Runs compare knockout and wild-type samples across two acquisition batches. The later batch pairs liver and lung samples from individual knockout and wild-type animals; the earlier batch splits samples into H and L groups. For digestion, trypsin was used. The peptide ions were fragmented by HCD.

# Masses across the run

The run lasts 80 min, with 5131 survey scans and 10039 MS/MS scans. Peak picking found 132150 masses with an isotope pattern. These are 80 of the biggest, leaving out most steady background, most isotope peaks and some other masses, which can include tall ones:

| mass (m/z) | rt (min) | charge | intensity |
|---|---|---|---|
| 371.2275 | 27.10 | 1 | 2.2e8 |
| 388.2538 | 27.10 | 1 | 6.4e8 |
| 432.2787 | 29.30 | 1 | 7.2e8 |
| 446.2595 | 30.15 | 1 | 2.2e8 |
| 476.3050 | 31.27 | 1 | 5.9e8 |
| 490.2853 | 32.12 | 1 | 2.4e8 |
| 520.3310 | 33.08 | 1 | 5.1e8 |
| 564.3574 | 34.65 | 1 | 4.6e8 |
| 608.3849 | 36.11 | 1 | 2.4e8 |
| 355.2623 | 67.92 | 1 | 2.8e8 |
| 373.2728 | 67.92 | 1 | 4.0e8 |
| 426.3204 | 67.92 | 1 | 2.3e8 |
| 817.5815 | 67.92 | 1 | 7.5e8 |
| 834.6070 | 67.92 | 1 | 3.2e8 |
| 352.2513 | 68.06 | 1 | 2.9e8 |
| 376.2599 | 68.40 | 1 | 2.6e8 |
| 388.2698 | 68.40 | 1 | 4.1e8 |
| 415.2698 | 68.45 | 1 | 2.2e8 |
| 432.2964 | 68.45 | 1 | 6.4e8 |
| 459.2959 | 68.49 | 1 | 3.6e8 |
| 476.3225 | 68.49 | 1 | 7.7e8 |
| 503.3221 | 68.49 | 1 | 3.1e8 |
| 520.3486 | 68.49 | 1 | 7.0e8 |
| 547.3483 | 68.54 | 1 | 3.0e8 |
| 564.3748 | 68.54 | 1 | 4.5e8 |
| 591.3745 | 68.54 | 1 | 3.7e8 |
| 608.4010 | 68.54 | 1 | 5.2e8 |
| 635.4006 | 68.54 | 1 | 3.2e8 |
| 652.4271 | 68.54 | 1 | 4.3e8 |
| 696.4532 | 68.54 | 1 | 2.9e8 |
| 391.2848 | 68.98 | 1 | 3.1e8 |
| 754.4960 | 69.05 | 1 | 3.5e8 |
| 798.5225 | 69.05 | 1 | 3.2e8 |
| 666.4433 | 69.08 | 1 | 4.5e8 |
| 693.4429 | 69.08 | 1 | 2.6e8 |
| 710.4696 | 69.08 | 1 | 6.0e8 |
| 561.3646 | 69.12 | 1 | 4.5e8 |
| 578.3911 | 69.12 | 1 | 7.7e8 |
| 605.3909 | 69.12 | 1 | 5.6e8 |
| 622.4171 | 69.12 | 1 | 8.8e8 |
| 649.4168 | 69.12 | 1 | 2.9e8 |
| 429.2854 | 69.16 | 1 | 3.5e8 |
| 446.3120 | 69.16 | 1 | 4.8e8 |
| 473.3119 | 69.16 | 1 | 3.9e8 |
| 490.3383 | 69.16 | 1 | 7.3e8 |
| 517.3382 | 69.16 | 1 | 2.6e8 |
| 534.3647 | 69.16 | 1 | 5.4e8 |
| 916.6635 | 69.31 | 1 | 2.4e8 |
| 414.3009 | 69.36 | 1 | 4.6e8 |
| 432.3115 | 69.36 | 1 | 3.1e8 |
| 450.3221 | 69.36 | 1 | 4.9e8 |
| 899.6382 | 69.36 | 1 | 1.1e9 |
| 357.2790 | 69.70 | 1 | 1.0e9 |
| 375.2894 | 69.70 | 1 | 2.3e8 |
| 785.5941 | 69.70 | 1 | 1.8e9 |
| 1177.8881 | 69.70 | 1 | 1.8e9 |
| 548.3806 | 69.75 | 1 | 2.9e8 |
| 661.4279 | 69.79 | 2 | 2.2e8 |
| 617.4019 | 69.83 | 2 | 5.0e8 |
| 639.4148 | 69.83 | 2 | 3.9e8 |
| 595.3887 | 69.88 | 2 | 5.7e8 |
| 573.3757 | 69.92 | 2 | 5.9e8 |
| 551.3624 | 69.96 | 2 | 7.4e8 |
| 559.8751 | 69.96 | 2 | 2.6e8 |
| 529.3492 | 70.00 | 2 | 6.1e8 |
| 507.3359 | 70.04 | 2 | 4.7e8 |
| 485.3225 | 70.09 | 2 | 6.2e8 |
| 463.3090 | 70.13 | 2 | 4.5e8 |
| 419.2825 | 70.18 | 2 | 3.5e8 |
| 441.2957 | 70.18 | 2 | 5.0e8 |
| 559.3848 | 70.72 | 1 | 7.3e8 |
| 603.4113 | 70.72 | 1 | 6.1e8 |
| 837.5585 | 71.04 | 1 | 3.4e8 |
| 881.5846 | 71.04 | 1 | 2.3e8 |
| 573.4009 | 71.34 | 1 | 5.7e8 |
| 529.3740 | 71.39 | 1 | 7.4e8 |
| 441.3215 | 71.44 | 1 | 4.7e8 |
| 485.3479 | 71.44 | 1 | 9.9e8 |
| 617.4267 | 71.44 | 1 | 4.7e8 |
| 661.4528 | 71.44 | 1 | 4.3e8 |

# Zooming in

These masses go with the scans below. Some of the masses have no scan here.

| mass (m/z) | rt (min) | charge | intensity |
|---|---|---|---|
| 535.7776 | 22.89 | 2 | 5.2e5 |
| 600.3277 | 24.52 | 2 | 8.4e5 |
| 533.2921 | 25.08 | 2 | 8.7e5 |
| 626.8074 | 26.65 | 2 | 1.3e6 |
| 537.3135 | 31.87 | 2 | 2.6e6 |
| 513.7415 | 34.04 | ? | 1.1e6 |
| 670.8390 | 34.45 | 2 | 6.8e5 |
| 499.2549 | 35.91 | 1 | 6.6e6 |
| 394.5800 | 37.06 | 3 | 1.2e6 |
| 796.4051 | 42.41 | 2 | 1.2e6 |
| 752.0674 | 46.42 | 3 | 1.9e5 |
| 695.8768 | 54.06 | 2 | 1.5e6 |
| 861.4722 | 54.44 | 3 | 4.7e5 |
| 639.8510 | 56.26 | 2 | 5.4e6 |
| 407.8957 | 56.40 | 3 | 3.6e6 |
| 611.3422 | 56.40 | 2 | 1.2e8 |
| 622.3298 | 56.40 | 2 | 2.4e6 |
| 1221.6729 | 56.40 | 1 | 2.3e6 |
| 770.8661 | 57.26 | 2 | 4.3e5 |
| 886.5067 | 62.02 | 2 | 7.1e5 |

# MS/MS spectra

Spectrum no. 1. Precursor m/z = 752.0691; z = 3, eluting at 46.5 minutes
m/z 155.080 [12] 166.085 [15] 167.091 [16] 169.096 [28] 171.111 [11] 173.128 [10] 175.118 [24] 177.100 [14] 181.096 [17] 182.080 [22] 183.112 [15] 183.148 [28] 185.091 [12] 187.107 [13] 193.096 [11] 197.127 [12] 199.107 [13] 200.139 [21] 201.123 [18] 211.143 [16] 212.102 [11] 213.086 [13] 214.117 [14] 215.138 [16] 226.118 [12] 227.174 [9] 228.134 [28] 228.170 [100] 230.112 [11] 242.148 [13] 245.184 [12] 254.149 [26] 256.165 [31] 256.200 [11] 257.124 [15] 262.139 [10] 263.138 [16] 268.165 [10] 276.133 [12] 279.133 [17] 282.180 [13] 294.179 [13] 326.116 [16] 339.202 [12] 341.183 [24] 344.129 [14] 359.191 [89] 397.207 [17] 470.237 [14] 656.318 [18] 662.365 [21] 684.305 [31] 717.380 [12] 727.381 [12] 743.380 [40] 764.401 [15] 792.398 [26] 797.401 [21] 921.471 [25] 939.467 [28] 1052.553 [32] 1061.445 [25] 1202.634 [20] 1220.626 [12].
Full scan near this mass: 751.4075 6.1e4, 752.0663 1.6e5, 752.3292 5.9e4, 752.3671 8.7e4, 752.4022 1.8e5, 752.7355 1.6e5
Fragment ions: a2 (228.170) | internal ALG (242.148) | b2 (256.165) | y2 (262.139) | internal IPA (282.180) | internal PALG (339.202) | y3-H2O (341.183) | y3 (359.191) | b8 2+ (470.237) | y7 (717.380) | a7 (764.401) | b7 (792.398) | y9 (921.471) | b8 (939.467) | b9 (1052.553) | y12 (1202.634) | b11 (1220.626)
Possible identities:
1) (cam)-VVLNDGHFIPALGFGTTVPDK | doubtful

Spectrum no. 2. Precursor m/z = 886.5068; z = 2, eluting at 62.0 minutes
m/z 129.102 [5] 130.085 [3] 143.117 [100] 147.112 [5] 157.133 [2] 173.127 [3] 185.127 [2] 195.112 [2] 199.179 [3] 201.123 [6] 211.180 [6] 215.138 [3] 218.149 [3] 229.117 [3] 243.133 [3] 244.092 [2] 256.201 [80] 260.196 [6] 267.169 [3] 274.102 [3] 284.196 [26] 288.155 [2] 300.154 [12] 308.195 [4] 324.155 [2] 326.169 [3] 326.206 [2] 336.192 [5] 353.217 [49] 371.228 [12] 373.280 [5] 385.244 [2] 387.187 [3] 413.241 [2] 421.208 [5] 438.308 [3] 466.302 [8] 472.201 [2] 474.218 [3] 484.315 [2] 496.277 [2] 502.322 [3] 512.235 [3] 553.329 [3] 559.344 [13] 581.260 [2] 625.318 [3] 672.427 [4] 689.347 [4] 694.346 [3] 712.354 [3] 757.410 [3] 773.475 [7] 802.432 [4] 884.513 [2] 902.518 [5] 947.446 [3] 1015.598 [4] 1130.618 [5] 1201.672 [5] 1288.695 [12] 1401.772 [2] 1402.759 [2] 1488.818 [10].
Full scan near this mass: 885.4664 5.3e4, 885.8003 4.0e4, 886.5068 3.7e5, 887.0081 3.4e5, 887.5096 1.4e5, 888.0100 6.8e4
Fragment ions: y1-H2O (129.102) | y1-NH3 (130.085) | a1 (143.117) | y1 (147.112) | internal LS-CO (173.127) | internal LS (201.123) | internal TI (215.138) | internal DI (229.117) | internal IE (243.133) | a2 (256.201) | y2 (260.196) | internal SAD (274.102) | b2 (284.196) | internal SIS (288.155) | internal ADI (300.154) | b3-H2O (353.217) | b3 (371.228) | y3 (373.280) | internal ISAD (387.187) | internal IGEI (413.241) | b4-H2O (466.302) | b4 (484.315) | y4 (502.322) | b5-H2O (553.329) | y5 (559.344) | y6 (672.427) | b7 (757.410) | y7 (773.475) | y8-H2O (884.513) | y8 (902.518) | y9 (1015.598) | y10 (1130.618) | y11 (1201.672) | y12 (1288.695) | y13 (1401.772) | y14 (1488.818)
Possible identities:
1) (cam)-ILSISADIETIGEILK | leaning

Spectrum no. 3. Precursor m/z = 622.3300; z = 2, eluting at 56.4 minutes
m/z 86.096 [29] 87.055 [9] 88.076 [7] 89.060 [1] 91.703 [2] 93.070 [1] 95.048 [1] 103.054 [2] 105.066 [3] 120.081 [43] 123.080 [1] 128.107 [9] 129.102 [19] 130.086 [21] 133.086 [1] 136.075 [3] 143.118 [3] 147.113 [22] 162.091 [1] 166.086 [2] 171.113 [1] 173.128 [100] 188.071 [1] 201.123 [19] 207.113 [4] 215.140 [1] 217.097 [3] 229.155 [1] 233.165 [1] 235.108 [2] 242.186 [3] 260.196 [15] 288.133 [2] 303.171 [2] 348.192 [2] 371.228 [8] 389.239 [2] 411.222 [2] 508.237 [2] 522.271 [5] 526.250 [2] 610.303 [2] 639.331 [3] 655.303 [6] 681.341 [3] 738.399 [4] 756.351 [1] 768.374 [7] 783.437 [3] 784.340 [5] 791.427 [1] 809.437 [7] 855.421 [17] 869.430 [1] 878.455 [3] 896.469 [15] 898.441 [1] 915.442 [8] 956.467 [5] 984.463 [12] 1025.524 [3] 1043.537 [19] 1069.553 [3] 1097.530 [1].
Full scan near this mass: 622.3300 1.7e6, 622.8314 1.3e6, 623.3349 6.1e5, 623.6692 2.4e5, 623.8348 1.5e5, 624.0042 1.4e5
Fragment ions: immonium L/I (86.096) | immonium F (120.081) | y1-H2O (129.102) | y1-NH3 (130.086) | internal AV-CO (143.118) | y1 (147.113) | internal AV (171.113) | a2 (173.128) | b2 (201.123) | internal FS-CO (207.113) | internal FS-H2O (217.097) | internal FS (235.108) | y2-H2O (242.186) | y2 (260.196) | b3 (348.192) | y3-H2O (371.228) | y3 (389.239) | y4-H2O (508.237) | y9 2+ (522.271) | y4 (526.250) | y5 (639.331) | y6 (738.399) | y7-H2O (791.427) | y7 (809.437) | b8 (855.421) | y8-H2O (878.455) | y8 (896.469) | a9 (956.467) | b9 (984.463) | y9-H2O (1025.524) | y9 (1043.537)
Possible identities:
1) SIFSAVLDELK with a sodium ion in place of a proton (+21.982 Da); the site is not settled | fairly confident

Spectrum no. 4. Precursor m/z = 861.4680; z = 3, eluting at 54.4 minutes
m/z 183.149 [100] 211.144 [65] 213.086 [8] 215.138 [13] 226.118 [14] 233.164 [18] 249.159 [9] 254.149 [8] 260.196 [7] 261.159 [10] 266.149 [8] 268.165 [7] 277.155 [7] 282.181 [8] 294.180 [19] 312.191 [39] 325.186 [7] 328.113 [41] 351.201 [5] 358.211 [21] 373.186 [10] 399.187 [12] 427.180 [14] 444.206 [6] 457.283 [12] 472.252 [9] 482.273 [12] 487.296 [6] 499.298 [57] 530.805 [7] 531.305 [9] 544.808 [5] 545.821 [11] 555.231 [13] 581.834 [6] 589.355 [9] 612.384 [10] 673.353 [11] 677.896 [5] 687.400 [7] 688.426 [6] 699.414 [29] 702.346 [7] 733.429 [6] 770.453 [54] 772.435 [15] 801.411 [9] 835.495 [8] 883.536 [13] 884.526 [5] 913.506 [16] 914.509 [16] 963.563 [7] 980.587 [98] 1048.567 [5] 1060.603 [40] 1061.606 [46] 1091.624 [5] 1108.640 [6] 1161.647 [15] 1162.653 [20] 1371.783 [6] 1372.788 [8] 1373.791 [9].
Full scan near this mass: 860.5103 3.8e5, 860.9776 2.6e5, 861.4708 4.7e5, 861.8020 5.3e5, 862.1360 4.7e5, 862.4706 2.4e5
Fragment ions: a2 (249.159) | internal PGV (254.149) | internal LPG (268.165) | b2 (277.155) | internal PIA (282.181) | internal VQP (325.186) | internal PDD (328.113) | internal PIF (358.211) | internal DVPD (427.180) | internal PIFV (457.283) | y5-NH3 (482.273) | b4 (487.296) | y5 (499.298) | y11-H2O 2+ (545.821) | y6 (612.384) | internal PIFVTD (673.353) | y7 (699.414) | b6 (733.429) | y8 (770.453) | y9 (883.536) | y10-NH3 (963.563) | y10 (980.587) | b9 (1048.567) | y11-NH3 (1091.624) | y11 (1108.640)
Possible identities:
1) IYPIFVTDVPDDVQPIASLPGVAR | fairly confident

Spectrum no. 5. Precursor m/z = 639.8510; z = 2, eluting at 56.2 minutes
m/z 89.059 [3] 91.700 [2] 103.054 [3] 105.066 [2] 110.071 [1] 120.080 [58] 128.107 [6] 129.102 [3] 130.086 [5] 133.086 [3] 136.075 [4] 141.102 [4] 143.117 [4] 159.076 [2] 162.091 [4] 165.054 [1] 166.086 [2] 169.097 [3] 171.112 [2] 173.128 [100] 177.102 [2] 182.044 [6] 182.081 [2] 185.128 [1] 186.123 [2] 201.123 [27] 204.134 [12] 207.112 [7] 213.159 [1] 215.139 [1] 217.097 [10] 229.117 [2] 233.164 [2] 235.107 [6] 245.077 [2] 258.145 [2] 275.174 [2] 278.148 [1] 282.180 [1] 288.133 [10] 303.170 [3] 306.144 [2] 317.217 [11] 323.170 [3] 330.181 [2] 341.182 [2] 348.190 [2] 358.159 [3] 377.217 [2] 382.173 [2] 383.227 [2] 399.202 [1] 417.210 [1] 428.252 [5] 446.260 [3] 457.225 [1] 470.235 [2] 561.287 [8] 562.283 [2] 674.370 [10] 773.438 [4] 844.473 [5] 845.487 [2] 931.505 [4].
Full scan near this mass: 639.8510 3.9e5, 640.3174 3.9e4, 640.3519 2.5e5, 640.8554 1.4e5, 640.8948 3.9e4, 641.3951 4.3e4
Fragment ions: none
Possible identities: no confident match

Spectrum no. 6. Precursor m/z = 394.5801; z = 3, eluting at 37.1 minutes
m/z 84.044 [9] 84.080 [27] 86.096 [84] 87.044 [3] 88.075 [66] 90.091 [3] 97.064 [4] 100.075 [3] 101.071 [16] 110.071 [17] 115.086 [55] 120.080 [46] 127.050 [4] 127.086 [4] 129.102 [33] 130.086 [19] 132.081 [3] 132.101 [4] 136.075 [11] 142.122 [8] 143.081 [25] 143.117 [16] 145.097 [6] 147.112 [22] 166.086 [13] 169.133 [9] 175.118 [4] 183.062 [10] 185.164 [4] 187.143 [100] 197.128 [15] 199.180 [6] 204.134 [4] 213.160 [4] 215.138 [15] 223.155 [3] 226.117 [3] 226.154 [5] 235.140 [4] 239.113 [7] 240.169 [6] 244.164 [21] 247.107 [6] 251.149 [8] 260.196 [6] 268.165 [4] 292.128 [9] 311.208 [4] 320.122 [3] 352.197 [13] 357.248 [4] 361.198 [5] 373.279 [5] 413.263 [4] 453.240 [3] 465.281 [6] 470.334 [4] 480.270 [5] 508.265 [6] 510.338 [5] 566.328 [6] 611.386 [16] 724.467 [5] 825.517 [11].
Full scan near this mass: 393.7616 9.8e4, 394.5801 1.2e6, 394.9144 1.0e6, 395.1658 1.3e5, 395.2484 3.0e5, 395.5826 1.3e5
Fragment ions: immonium K-NH3 (84.080) | immonium L/I (86.096) | immonium H (110.071) | a2 (115.086) | y1-H2O (129.102) | y1-NH3 (130.086) | b2 (143.081) | y1 (147.112) | y3 2+ (187.143) | internal TI-H2O (197.128) | internal TI (215.138) | internal HL-CO (223.155) | b3-H2O (226.117) | internal TH (239.113) | internal HL (251.149) | y2 (260.196) | internal ITH (352.197) | y3 (373.279) | y7 2+ (413.263) | internal ITHL (465.281) | y4 (510.338) | y5 (611.386) | y6 (724.467) | y7 (825.517)
Possible identities:
1) AATITITHLLK | confident

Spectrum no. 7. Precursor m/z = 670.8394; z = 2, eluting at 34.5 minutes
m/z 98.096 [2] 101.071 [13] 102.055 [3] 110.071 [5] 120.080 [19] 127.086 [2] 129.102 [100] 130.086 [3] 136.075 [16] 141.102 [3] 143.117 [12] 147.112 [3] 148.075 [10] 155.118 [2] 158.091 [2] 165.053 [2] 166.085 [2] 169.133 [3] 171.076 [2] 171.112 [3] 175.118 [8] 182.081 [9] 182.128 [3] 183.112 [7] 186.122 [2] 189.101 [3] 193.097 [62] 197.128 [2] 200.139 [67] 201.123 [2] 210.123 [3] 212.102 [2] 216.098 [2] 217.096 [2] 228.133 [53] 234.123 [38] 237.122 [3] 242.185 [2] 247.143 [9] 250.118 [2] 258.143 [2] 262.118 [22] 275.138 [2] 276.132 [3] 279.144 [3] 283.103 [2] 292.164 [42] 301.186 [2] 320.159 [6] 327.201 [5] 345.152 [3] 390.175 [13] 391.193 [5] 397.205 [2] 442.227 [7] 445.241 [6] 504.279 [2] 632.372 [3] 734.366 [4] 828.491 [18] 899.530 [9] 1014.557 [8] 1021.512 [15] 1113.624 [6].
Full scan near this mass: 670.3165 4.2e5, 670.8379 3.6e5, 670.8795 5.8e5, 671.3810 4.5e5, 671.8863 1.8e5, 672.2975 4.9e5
Fragment ions: none
Possible identities: unassigned

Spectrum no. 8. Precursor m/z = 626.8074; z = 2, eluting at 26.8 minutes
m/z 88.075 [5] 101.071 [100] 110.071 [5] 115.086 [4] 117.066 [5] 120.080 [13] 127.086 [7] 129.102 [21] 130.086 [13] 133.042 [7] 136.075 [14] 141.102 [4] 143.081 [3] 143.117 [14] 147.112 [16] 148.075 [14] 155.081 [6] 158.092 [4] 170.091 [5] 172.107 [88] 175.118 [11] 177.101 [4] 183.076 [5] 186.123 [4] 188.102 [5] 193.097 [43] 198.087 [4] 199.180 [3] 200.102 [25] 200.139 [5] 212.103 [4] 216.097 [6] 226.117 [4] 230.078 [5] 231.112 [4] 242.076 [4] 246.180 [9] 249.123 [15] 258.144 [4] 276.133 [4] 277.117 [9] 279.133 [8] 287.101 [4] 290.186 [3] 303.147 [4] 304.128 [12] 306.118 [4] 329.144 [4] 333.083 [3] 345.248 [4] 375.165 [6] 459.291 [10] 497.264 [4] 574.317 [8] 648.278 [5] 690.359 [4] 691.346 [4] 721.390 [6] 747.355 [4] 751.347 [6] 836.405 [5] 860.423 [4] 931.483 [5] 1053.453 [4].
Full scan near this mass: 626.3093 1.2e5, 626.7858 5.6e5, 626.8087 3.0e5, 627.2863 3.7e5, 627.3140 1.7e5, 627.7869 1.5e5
Fragment ions: immonium Q (101.071) | y1-H2O (129.102) | y1-NH3 (130.086) | immonium Y (136.075) | y1 (147.112) | a1 (193.097) | y2-H2O (258.144) | b2-H2O (304.128) | b3-H2O (375.165) | y5 (648.278) | y6 (747.355) | y7 (860.423) | y8 (931.483)
Possible identities:
1) (cam)-YTALVDQEEK | leaning

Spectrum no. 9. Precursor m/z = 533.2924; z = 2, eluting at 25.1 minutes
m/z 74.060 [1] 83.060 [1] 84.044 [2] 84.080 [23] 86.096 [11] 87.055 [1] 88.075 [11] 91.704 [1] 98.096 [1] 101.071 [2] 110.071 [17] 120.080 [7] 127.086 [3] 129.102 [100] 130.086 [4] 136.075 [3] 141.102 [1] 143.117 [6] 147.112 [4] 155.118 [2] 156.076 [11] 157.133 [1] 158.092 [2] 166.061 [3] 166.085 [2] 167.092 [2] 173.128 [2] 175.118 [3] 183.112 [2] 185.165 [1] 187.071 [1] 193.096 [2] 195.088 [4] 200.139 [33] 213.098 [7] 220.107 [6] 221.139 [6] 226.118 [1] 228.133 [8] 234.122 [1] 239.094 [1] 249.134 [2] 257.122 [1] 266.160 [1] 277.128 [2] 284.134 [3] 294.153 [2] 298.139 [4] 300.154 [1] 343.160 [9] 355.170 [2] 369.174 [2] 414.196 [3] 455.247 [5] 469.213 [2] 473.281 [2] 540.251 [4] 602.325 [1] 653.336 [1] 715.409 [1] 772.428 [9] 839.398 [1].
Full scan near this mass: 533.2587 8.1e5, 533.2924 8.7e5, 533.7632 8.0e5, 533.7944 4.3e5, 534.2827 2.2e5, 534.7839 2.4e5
Fragment ions: immonium E-H2O (84.044) | immonium L/I (86.096) | immonium Q (101.071) | immonium H (110.071) | a1 (129.102) | y1-NH3 (158.092) | internal HG-CO (167.092) | y1 (175.118) | internal HG (195.088) | a2 (266.160) | b2 (294.153) | internal GLE (300.154) | y8 2+ (455.247) | y4 (473.281) | y5 (602.325) | y6 (715.409) | y7 (772.428)
Possible identities:
1) (cam)-VHGLEIQGR | leaning

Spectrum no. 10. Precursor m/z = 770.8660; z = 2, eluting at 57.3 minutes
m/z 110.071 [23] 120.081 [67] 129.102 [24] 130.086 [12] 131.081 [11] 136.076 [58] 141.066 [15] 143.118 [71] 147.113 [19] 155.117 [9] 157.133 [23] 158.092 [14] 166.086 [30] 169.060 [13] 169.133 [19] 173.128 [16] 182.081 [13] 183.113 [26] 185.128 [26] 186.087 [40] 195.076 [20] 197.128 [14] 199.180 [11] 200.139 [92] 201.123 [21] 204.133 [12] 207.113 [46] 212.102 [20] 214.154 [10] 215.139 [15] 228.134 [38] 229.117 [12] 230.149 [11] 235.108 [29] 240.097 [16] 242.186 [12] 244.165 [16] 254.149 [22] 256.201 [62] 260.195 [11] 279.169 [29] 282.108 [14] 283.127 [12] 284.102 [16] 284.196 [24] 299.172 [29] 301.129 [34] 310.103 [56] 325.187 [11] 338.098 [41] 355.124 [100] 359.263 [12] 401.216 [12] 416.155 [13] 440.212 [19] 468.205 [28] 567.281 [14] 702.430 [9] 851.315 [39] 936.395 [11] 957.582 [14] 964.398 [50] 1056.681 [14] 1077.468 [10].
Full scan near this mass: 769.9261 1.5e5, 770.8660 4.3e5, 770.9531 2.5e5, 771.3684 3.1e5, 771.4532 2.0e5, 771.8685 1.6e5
Fragment ions: immonium H (110.071) | immonium F (120.081) | immonium Y (136.076) | y1 (166.086) | y2 (279.169) | internal LAN (299.172) | b2 (301.129) | b3 (416.155) | b7 (851.315) | a8 (936.395) | b8 (964.398) | b9 (1077.468)
Possible identities:
1) YHDFGC(cam)ALLANLF | confident

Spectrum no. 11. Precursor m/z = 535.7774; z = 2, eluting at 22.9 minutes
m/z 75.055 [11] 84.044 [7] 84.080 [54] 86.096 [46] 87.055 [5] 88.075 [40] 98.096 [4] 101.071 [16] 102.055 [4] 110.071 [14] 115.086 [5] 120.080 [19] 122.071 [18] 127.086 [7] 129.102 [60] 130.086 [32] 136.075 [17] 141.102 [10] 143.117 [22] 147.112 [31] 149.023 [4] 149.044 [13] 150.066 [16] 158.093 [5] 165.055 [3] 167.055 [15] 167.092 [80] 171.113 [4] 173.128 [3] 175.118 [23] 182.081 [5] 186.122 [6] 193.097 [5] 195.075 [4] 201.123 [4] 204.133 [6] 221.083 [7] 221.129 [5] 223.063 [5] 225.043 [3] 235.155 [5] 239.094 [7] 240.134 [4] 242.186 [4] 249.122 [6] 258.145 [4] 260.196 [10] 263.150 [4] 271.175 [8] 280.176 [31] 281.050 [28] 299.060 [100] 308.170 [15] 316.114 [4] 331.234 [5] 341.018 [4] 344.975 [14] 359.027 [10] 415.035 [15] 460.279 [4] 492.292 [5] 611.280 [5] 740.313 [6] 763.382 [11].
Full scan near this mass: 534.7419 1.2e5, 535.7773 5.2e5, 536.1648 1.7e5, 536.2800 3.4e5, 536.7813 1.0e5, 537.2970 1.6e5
Fragment ions: immonium E-H2O (84.044) | immonium K-NH3 (84.080) | immonium L/I (86.096) | immonium E (102.055) | immonium H (110.071) | y1-H2O (129.102) | y1-NH3 (130.086) | y1 (147.112) | a1 (167.092) | y2-H2O (242.186) | y2 (260.196) | a2 (280.176) | b2 (308.170) | internal DEA (316.114) | y3 (331.234) | y4 (460.279) | b5 (611.280) | b6 (740.313) | y7 (763.382)
Possible identities:
1) (cam)-HISTDEALK | tentative
2) H(cam)ISTDEALK | doubtful
Same sequence; the site is what is uncertain.

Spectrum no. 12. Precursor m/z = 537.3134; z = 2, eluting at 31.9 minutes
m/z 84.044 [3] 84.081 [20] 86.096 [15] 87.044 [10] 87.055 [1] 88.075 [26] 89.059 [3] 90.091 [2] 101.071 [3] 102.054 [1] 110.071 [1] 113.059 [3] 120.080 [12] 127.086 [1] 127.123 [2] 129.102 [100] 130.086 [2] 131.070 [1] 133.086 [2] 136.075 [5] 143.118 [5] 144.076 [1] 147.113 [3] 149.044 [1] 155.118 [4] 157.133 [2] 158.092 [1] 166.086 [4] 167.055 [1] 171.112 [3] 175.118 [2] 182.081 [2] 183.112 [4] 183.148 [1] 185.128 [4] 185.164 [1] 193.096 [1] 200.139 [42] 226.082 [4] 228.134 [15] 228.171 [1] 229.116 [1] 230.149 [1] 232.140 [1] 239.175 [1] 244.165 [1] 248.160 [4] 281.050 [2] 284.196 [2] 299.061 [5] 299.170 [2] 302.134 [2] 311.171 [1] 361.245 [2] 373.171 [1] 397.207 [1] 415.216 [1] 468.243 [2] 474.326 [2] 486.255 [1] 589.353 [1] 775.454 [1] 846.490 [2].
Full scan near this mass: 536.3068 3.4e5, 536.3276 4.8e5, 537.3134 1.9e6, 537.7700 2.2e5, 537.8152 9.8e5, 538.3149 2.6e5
Fragment ions: immonium K-NH3 (84.081) | immonium L/I (86.096) | a1 (129.102) | y1-NH3 (130.086) | y1 (147.113) | a2 (200.139) | b2 (228.134) | internal DL (229.116) | y2-H2O (230.149) | y2 (248.160) | b3 (299.170) | internal SVD (302.134) | y3 (361.245) | internal ASVD (373.171) | internal SVDL (415.216) | y4 (474.326) | y5 (589.353) | y7 (775.454) | y8 (846.490)
Possible identities:
1) (cam)-VAASVDLITK | leaning

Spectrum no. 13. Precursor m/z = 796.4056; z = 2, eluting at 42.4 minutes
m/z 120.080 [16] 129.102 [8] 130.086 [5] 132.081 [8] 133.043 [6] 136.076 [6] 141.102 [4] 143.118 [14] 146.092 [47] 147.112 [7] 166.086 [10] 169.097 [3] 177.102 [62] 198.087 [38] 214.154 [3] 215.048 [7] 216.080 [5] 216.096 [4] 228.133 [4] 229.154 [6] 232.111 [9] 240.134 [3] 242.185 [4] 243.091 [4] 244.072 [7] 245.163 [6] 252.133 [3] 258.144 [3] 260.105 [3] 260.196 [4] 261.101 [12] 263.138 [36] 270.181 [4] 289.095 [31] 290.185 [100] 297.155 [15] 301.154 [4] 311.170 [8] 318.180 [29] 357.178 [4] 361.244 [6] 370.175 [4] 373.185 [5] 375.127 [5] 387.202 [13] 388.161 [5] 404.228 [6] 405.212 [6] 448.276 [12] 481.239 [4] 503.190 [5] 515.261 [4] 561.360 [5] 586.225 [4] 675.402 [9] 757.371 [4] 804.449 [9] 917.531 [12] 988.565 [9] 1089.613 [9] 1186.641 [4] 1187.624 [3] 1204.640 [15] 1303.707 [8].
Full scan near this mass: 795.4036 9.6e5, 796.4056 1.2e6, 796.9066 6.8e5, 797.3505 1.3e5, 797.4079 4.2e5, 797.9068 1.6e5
Fragment ions: y1-H2O (129.102) | y1-NH3 (130.086) | immonium C(cam) (133.043) | y1 (147.112) | y2-H2O (242.185) | y2 (260.196) | a2 (261.101) | b2 (289.095) | internal LEN (357.178) | y3 (361.244) | b3 (388.161) | y4 (448.276) | b4 (503.190) | y5 (561.360) | b5-H2O (586.225) | y6 (675.402) | y7 (804.449) | y8 (917.531) | y9 (988.565) | y10 (1089.613) | y11-NH3 (1187.624) | y11 (1204.640) | y12 (1303.707)
Possible identities:
1) (cam)-AC(cam)VDTALENLSTLK | fairly confident

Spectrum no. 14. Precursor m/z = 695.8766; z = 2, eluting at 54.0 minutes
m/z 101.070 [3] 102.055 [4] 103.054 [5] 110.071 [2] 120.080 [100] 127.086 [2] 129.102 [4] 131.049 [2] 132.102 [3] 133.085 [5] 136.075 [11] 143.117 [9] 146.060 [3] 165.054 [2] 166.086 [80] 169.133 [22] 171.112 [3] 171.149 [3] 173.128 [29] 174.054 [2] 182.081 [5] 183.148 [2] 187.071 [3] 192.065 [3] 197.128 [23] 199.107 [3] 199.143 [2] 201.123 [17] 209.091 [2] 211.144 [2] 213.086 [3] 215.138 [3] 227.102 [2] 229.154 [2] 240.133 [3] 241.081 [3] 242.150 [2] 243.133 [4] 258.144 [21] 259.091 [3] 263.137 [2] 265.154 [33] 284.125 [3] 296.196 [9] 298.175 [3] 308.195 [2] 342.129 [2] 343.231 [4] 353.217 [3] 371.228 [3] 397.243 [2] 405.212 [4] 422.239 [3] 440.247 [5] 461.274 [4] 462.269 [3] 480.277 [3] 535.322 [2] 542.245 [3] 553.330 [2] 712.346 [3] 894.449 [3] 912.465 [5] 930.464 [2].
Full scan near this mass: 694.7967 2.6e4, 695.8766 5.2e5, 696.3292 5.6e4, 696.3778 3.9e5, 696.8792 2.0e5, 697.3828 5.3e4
Fragment ions: immonium E (102.055) | immonium F (120.080) | internal LG-CO (143.117) | y1 (166.086) | internal PV-CO (169.133) | internal LG (171.112) | internal VV-CO (171.149) | a2 (173.128) | internal PV (197.128) | internal TP (199.107) | internal VV (199.143) | b2 (201.123) | internal LE-CO (215.138) | b3-H2O (240.133) | internal EE-H2O (241.081) | internal LE (243.133) | b3 (258.144) | internal EE (259.091) | y2 (265.154) | internal PVV (296.196) | internal TPV (298.175) | a4 (343.231) | b4-H2O (353.217) | b4 (371.228) | internal TPVV (397.243) | b5-H2O (440.247) | y4 (461.274) | b6-H2O (553.330) | b9-H2O (912.465)
Possible identities:
1) SLGLSLEETPVVF | confident

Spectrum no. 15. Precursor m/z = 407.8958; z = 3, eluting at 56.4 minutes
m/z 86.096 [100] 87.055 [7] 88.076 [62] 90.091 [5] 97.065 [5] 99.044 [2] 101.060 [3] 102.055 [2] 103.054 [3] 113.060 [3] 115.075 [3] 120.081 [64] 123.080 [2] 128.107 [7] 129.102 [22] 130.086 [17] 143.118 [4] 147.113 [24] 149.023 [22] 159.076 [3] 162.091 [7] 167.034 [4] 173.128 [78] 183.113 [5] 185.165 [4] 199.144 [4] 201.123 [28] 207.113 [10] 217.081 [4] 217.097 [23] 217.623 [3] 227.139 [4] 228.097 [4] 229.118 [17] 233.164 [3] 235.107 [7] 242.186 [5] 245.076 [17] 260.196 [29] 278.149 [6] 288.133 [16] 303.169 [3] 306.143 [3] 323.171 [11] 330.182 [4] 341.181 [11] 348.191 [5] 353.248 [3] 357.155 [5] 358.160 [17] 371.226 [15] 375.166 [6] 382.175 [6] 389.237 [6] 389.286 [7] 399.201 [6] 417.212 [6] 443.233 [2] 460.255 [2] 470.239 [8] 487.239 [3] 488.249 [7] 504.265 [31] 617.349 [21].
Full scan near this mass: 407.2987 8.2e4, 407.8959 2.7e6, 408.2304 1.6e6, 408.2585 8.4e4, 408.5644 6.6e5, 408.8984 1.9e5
Relative to scan 3, the neutral mass is about 21.98 Da lighter. The peaks in common include that scan's b2, b3, y1, y2 and y3. Moved by the same mass: scan 3's y4 to 504.265, y5 to 617.349.
Fragment ions: immonium L/I (86.096) | immonium E (102.055) | immonium F (120.081) | y1-H2O (129.102) | y1-NH3 (130.086) | y1 (147.113) | internal SA (159.076) | a2 (173.128) | b2-H2O (183.113) | b2 (201.123) | internal FS-CO (207.113) | internal DE-CO (217.081) | internal FS-H2O (217.097) | internal LD (229.118) | internal FS (235.107) | y2-H2O (242.186) | internal DE (245.076) | y2 (260.196) | internal FSA-H2O (288.133) | internal FSA (306.143) | b3-H2O (330.182) | b3 (348.191) | internal LDE (358.160) | y3-H2O (371.226) | y3 (389.237) | b4-H2O (417.212) | y4-NH3 (487.239) | b5-H2O (488.249) | y4 (504.265) | y5 (617.349)
Possible identities:
1) SIFSAVLDELK | confident

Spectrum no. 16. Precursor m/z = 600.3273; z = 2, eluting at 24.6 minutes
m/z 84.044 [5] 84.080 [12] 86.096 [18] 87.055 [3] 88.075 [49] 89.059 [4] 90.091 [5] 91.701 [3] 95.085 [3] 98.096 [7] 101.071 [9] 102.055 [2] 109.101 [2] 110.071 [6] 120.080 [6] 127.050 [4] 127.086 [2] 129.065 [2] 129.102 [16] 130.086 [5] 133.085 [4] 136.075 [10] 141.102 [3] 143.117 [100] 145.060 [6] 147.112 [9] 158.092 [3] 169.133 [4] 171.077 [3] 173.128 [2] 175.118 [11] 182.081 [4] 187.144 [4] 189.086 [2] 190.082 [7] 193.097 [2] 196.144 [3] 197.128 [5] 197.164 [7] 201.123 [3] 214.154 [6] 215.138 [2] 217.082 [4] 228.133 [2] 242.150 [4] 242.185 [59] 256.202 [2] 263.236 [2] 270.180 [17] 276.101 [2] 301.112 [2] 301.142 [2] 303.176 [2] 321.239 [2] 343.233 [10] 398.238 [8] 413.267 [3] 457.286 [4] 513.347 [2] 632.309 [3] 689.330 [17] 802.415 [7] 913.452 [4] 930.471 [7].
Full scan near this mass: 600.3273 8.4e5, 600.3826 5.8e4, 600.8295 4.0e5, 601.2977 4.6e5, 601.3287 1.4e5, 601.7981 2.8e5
Fragment ions: immonium Q-NH3 (84.044) | immonium L/I (86.096) | immonium N (87.055) | immonium Q (101.071) | internal GS-H2O (127.050) | a1 (143.117) | internal GS (145.060) | y1-NH3 (158.092) | y1 (175.118) | internal QI-CO (214.154) | internal VQ (228.133) | internal QI (242.150) | a2 (242.185) | b2 (270.180) | y2 (303.176) | b3 (398.238) | y6 (632.309) | y7 (689.330) | y8 (802.415) | y9-NH3 (913.452) | y9 (930.471)
Possible identities:
1) (cam)-IVQIGGSNAQR | leaning

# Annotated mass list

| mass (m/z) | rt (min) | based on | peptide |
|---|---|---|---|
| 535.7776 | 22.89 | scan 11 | (cam)-HISTDEALK (uncertain) |
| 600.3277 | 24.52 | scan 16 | (cam)-IVQIGGSNAQR (uncertain) |
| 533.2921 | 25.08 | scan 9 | (cam)-VHGLEIQGR (uncertain) |
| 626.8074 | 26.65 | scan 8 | (cam)-YTALVDQEEK (uncertain) |
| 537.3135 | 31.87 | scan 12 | (cam)-VAASVDLITK (uncertain) |
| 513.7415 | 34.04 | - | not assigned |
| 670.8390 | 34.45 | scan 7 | not assigned |
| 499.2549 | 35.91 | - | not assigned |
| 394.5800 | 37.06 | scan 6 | AATITITHLLK |
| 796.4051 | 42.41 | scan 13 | (cam)-AC(cam)VDTALENLSTLK |
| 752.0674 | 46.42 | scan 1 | (cam)-VVLNDGHFIPALGFGTTVPDK (only a guess) |
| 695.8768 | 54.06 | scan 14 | SLGLSLEETPVVF |
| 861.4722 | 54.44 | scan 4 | IYPIFVTDVPDDVQPIASLPGVAR |
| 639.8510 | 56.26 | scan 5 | not assigned |
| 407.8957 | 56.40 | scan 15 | SIFSAVLDELK |
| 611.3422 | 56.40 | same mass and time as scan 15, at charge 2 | SIFSAVLDELK |
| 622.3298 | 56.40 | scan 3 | SIFSAVLDELK and a sodium ion in place of a proton (+21.982 Da), position not fixed by the fragments |
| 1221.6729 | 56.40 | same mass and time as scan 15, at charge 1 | SIFSAVLDELK |
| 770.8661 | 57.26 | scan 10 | YHDFGC(cam)ALLANLF |
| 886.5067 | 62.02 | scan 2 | (cam)-ILSISADIETIGEILK (uncertain) |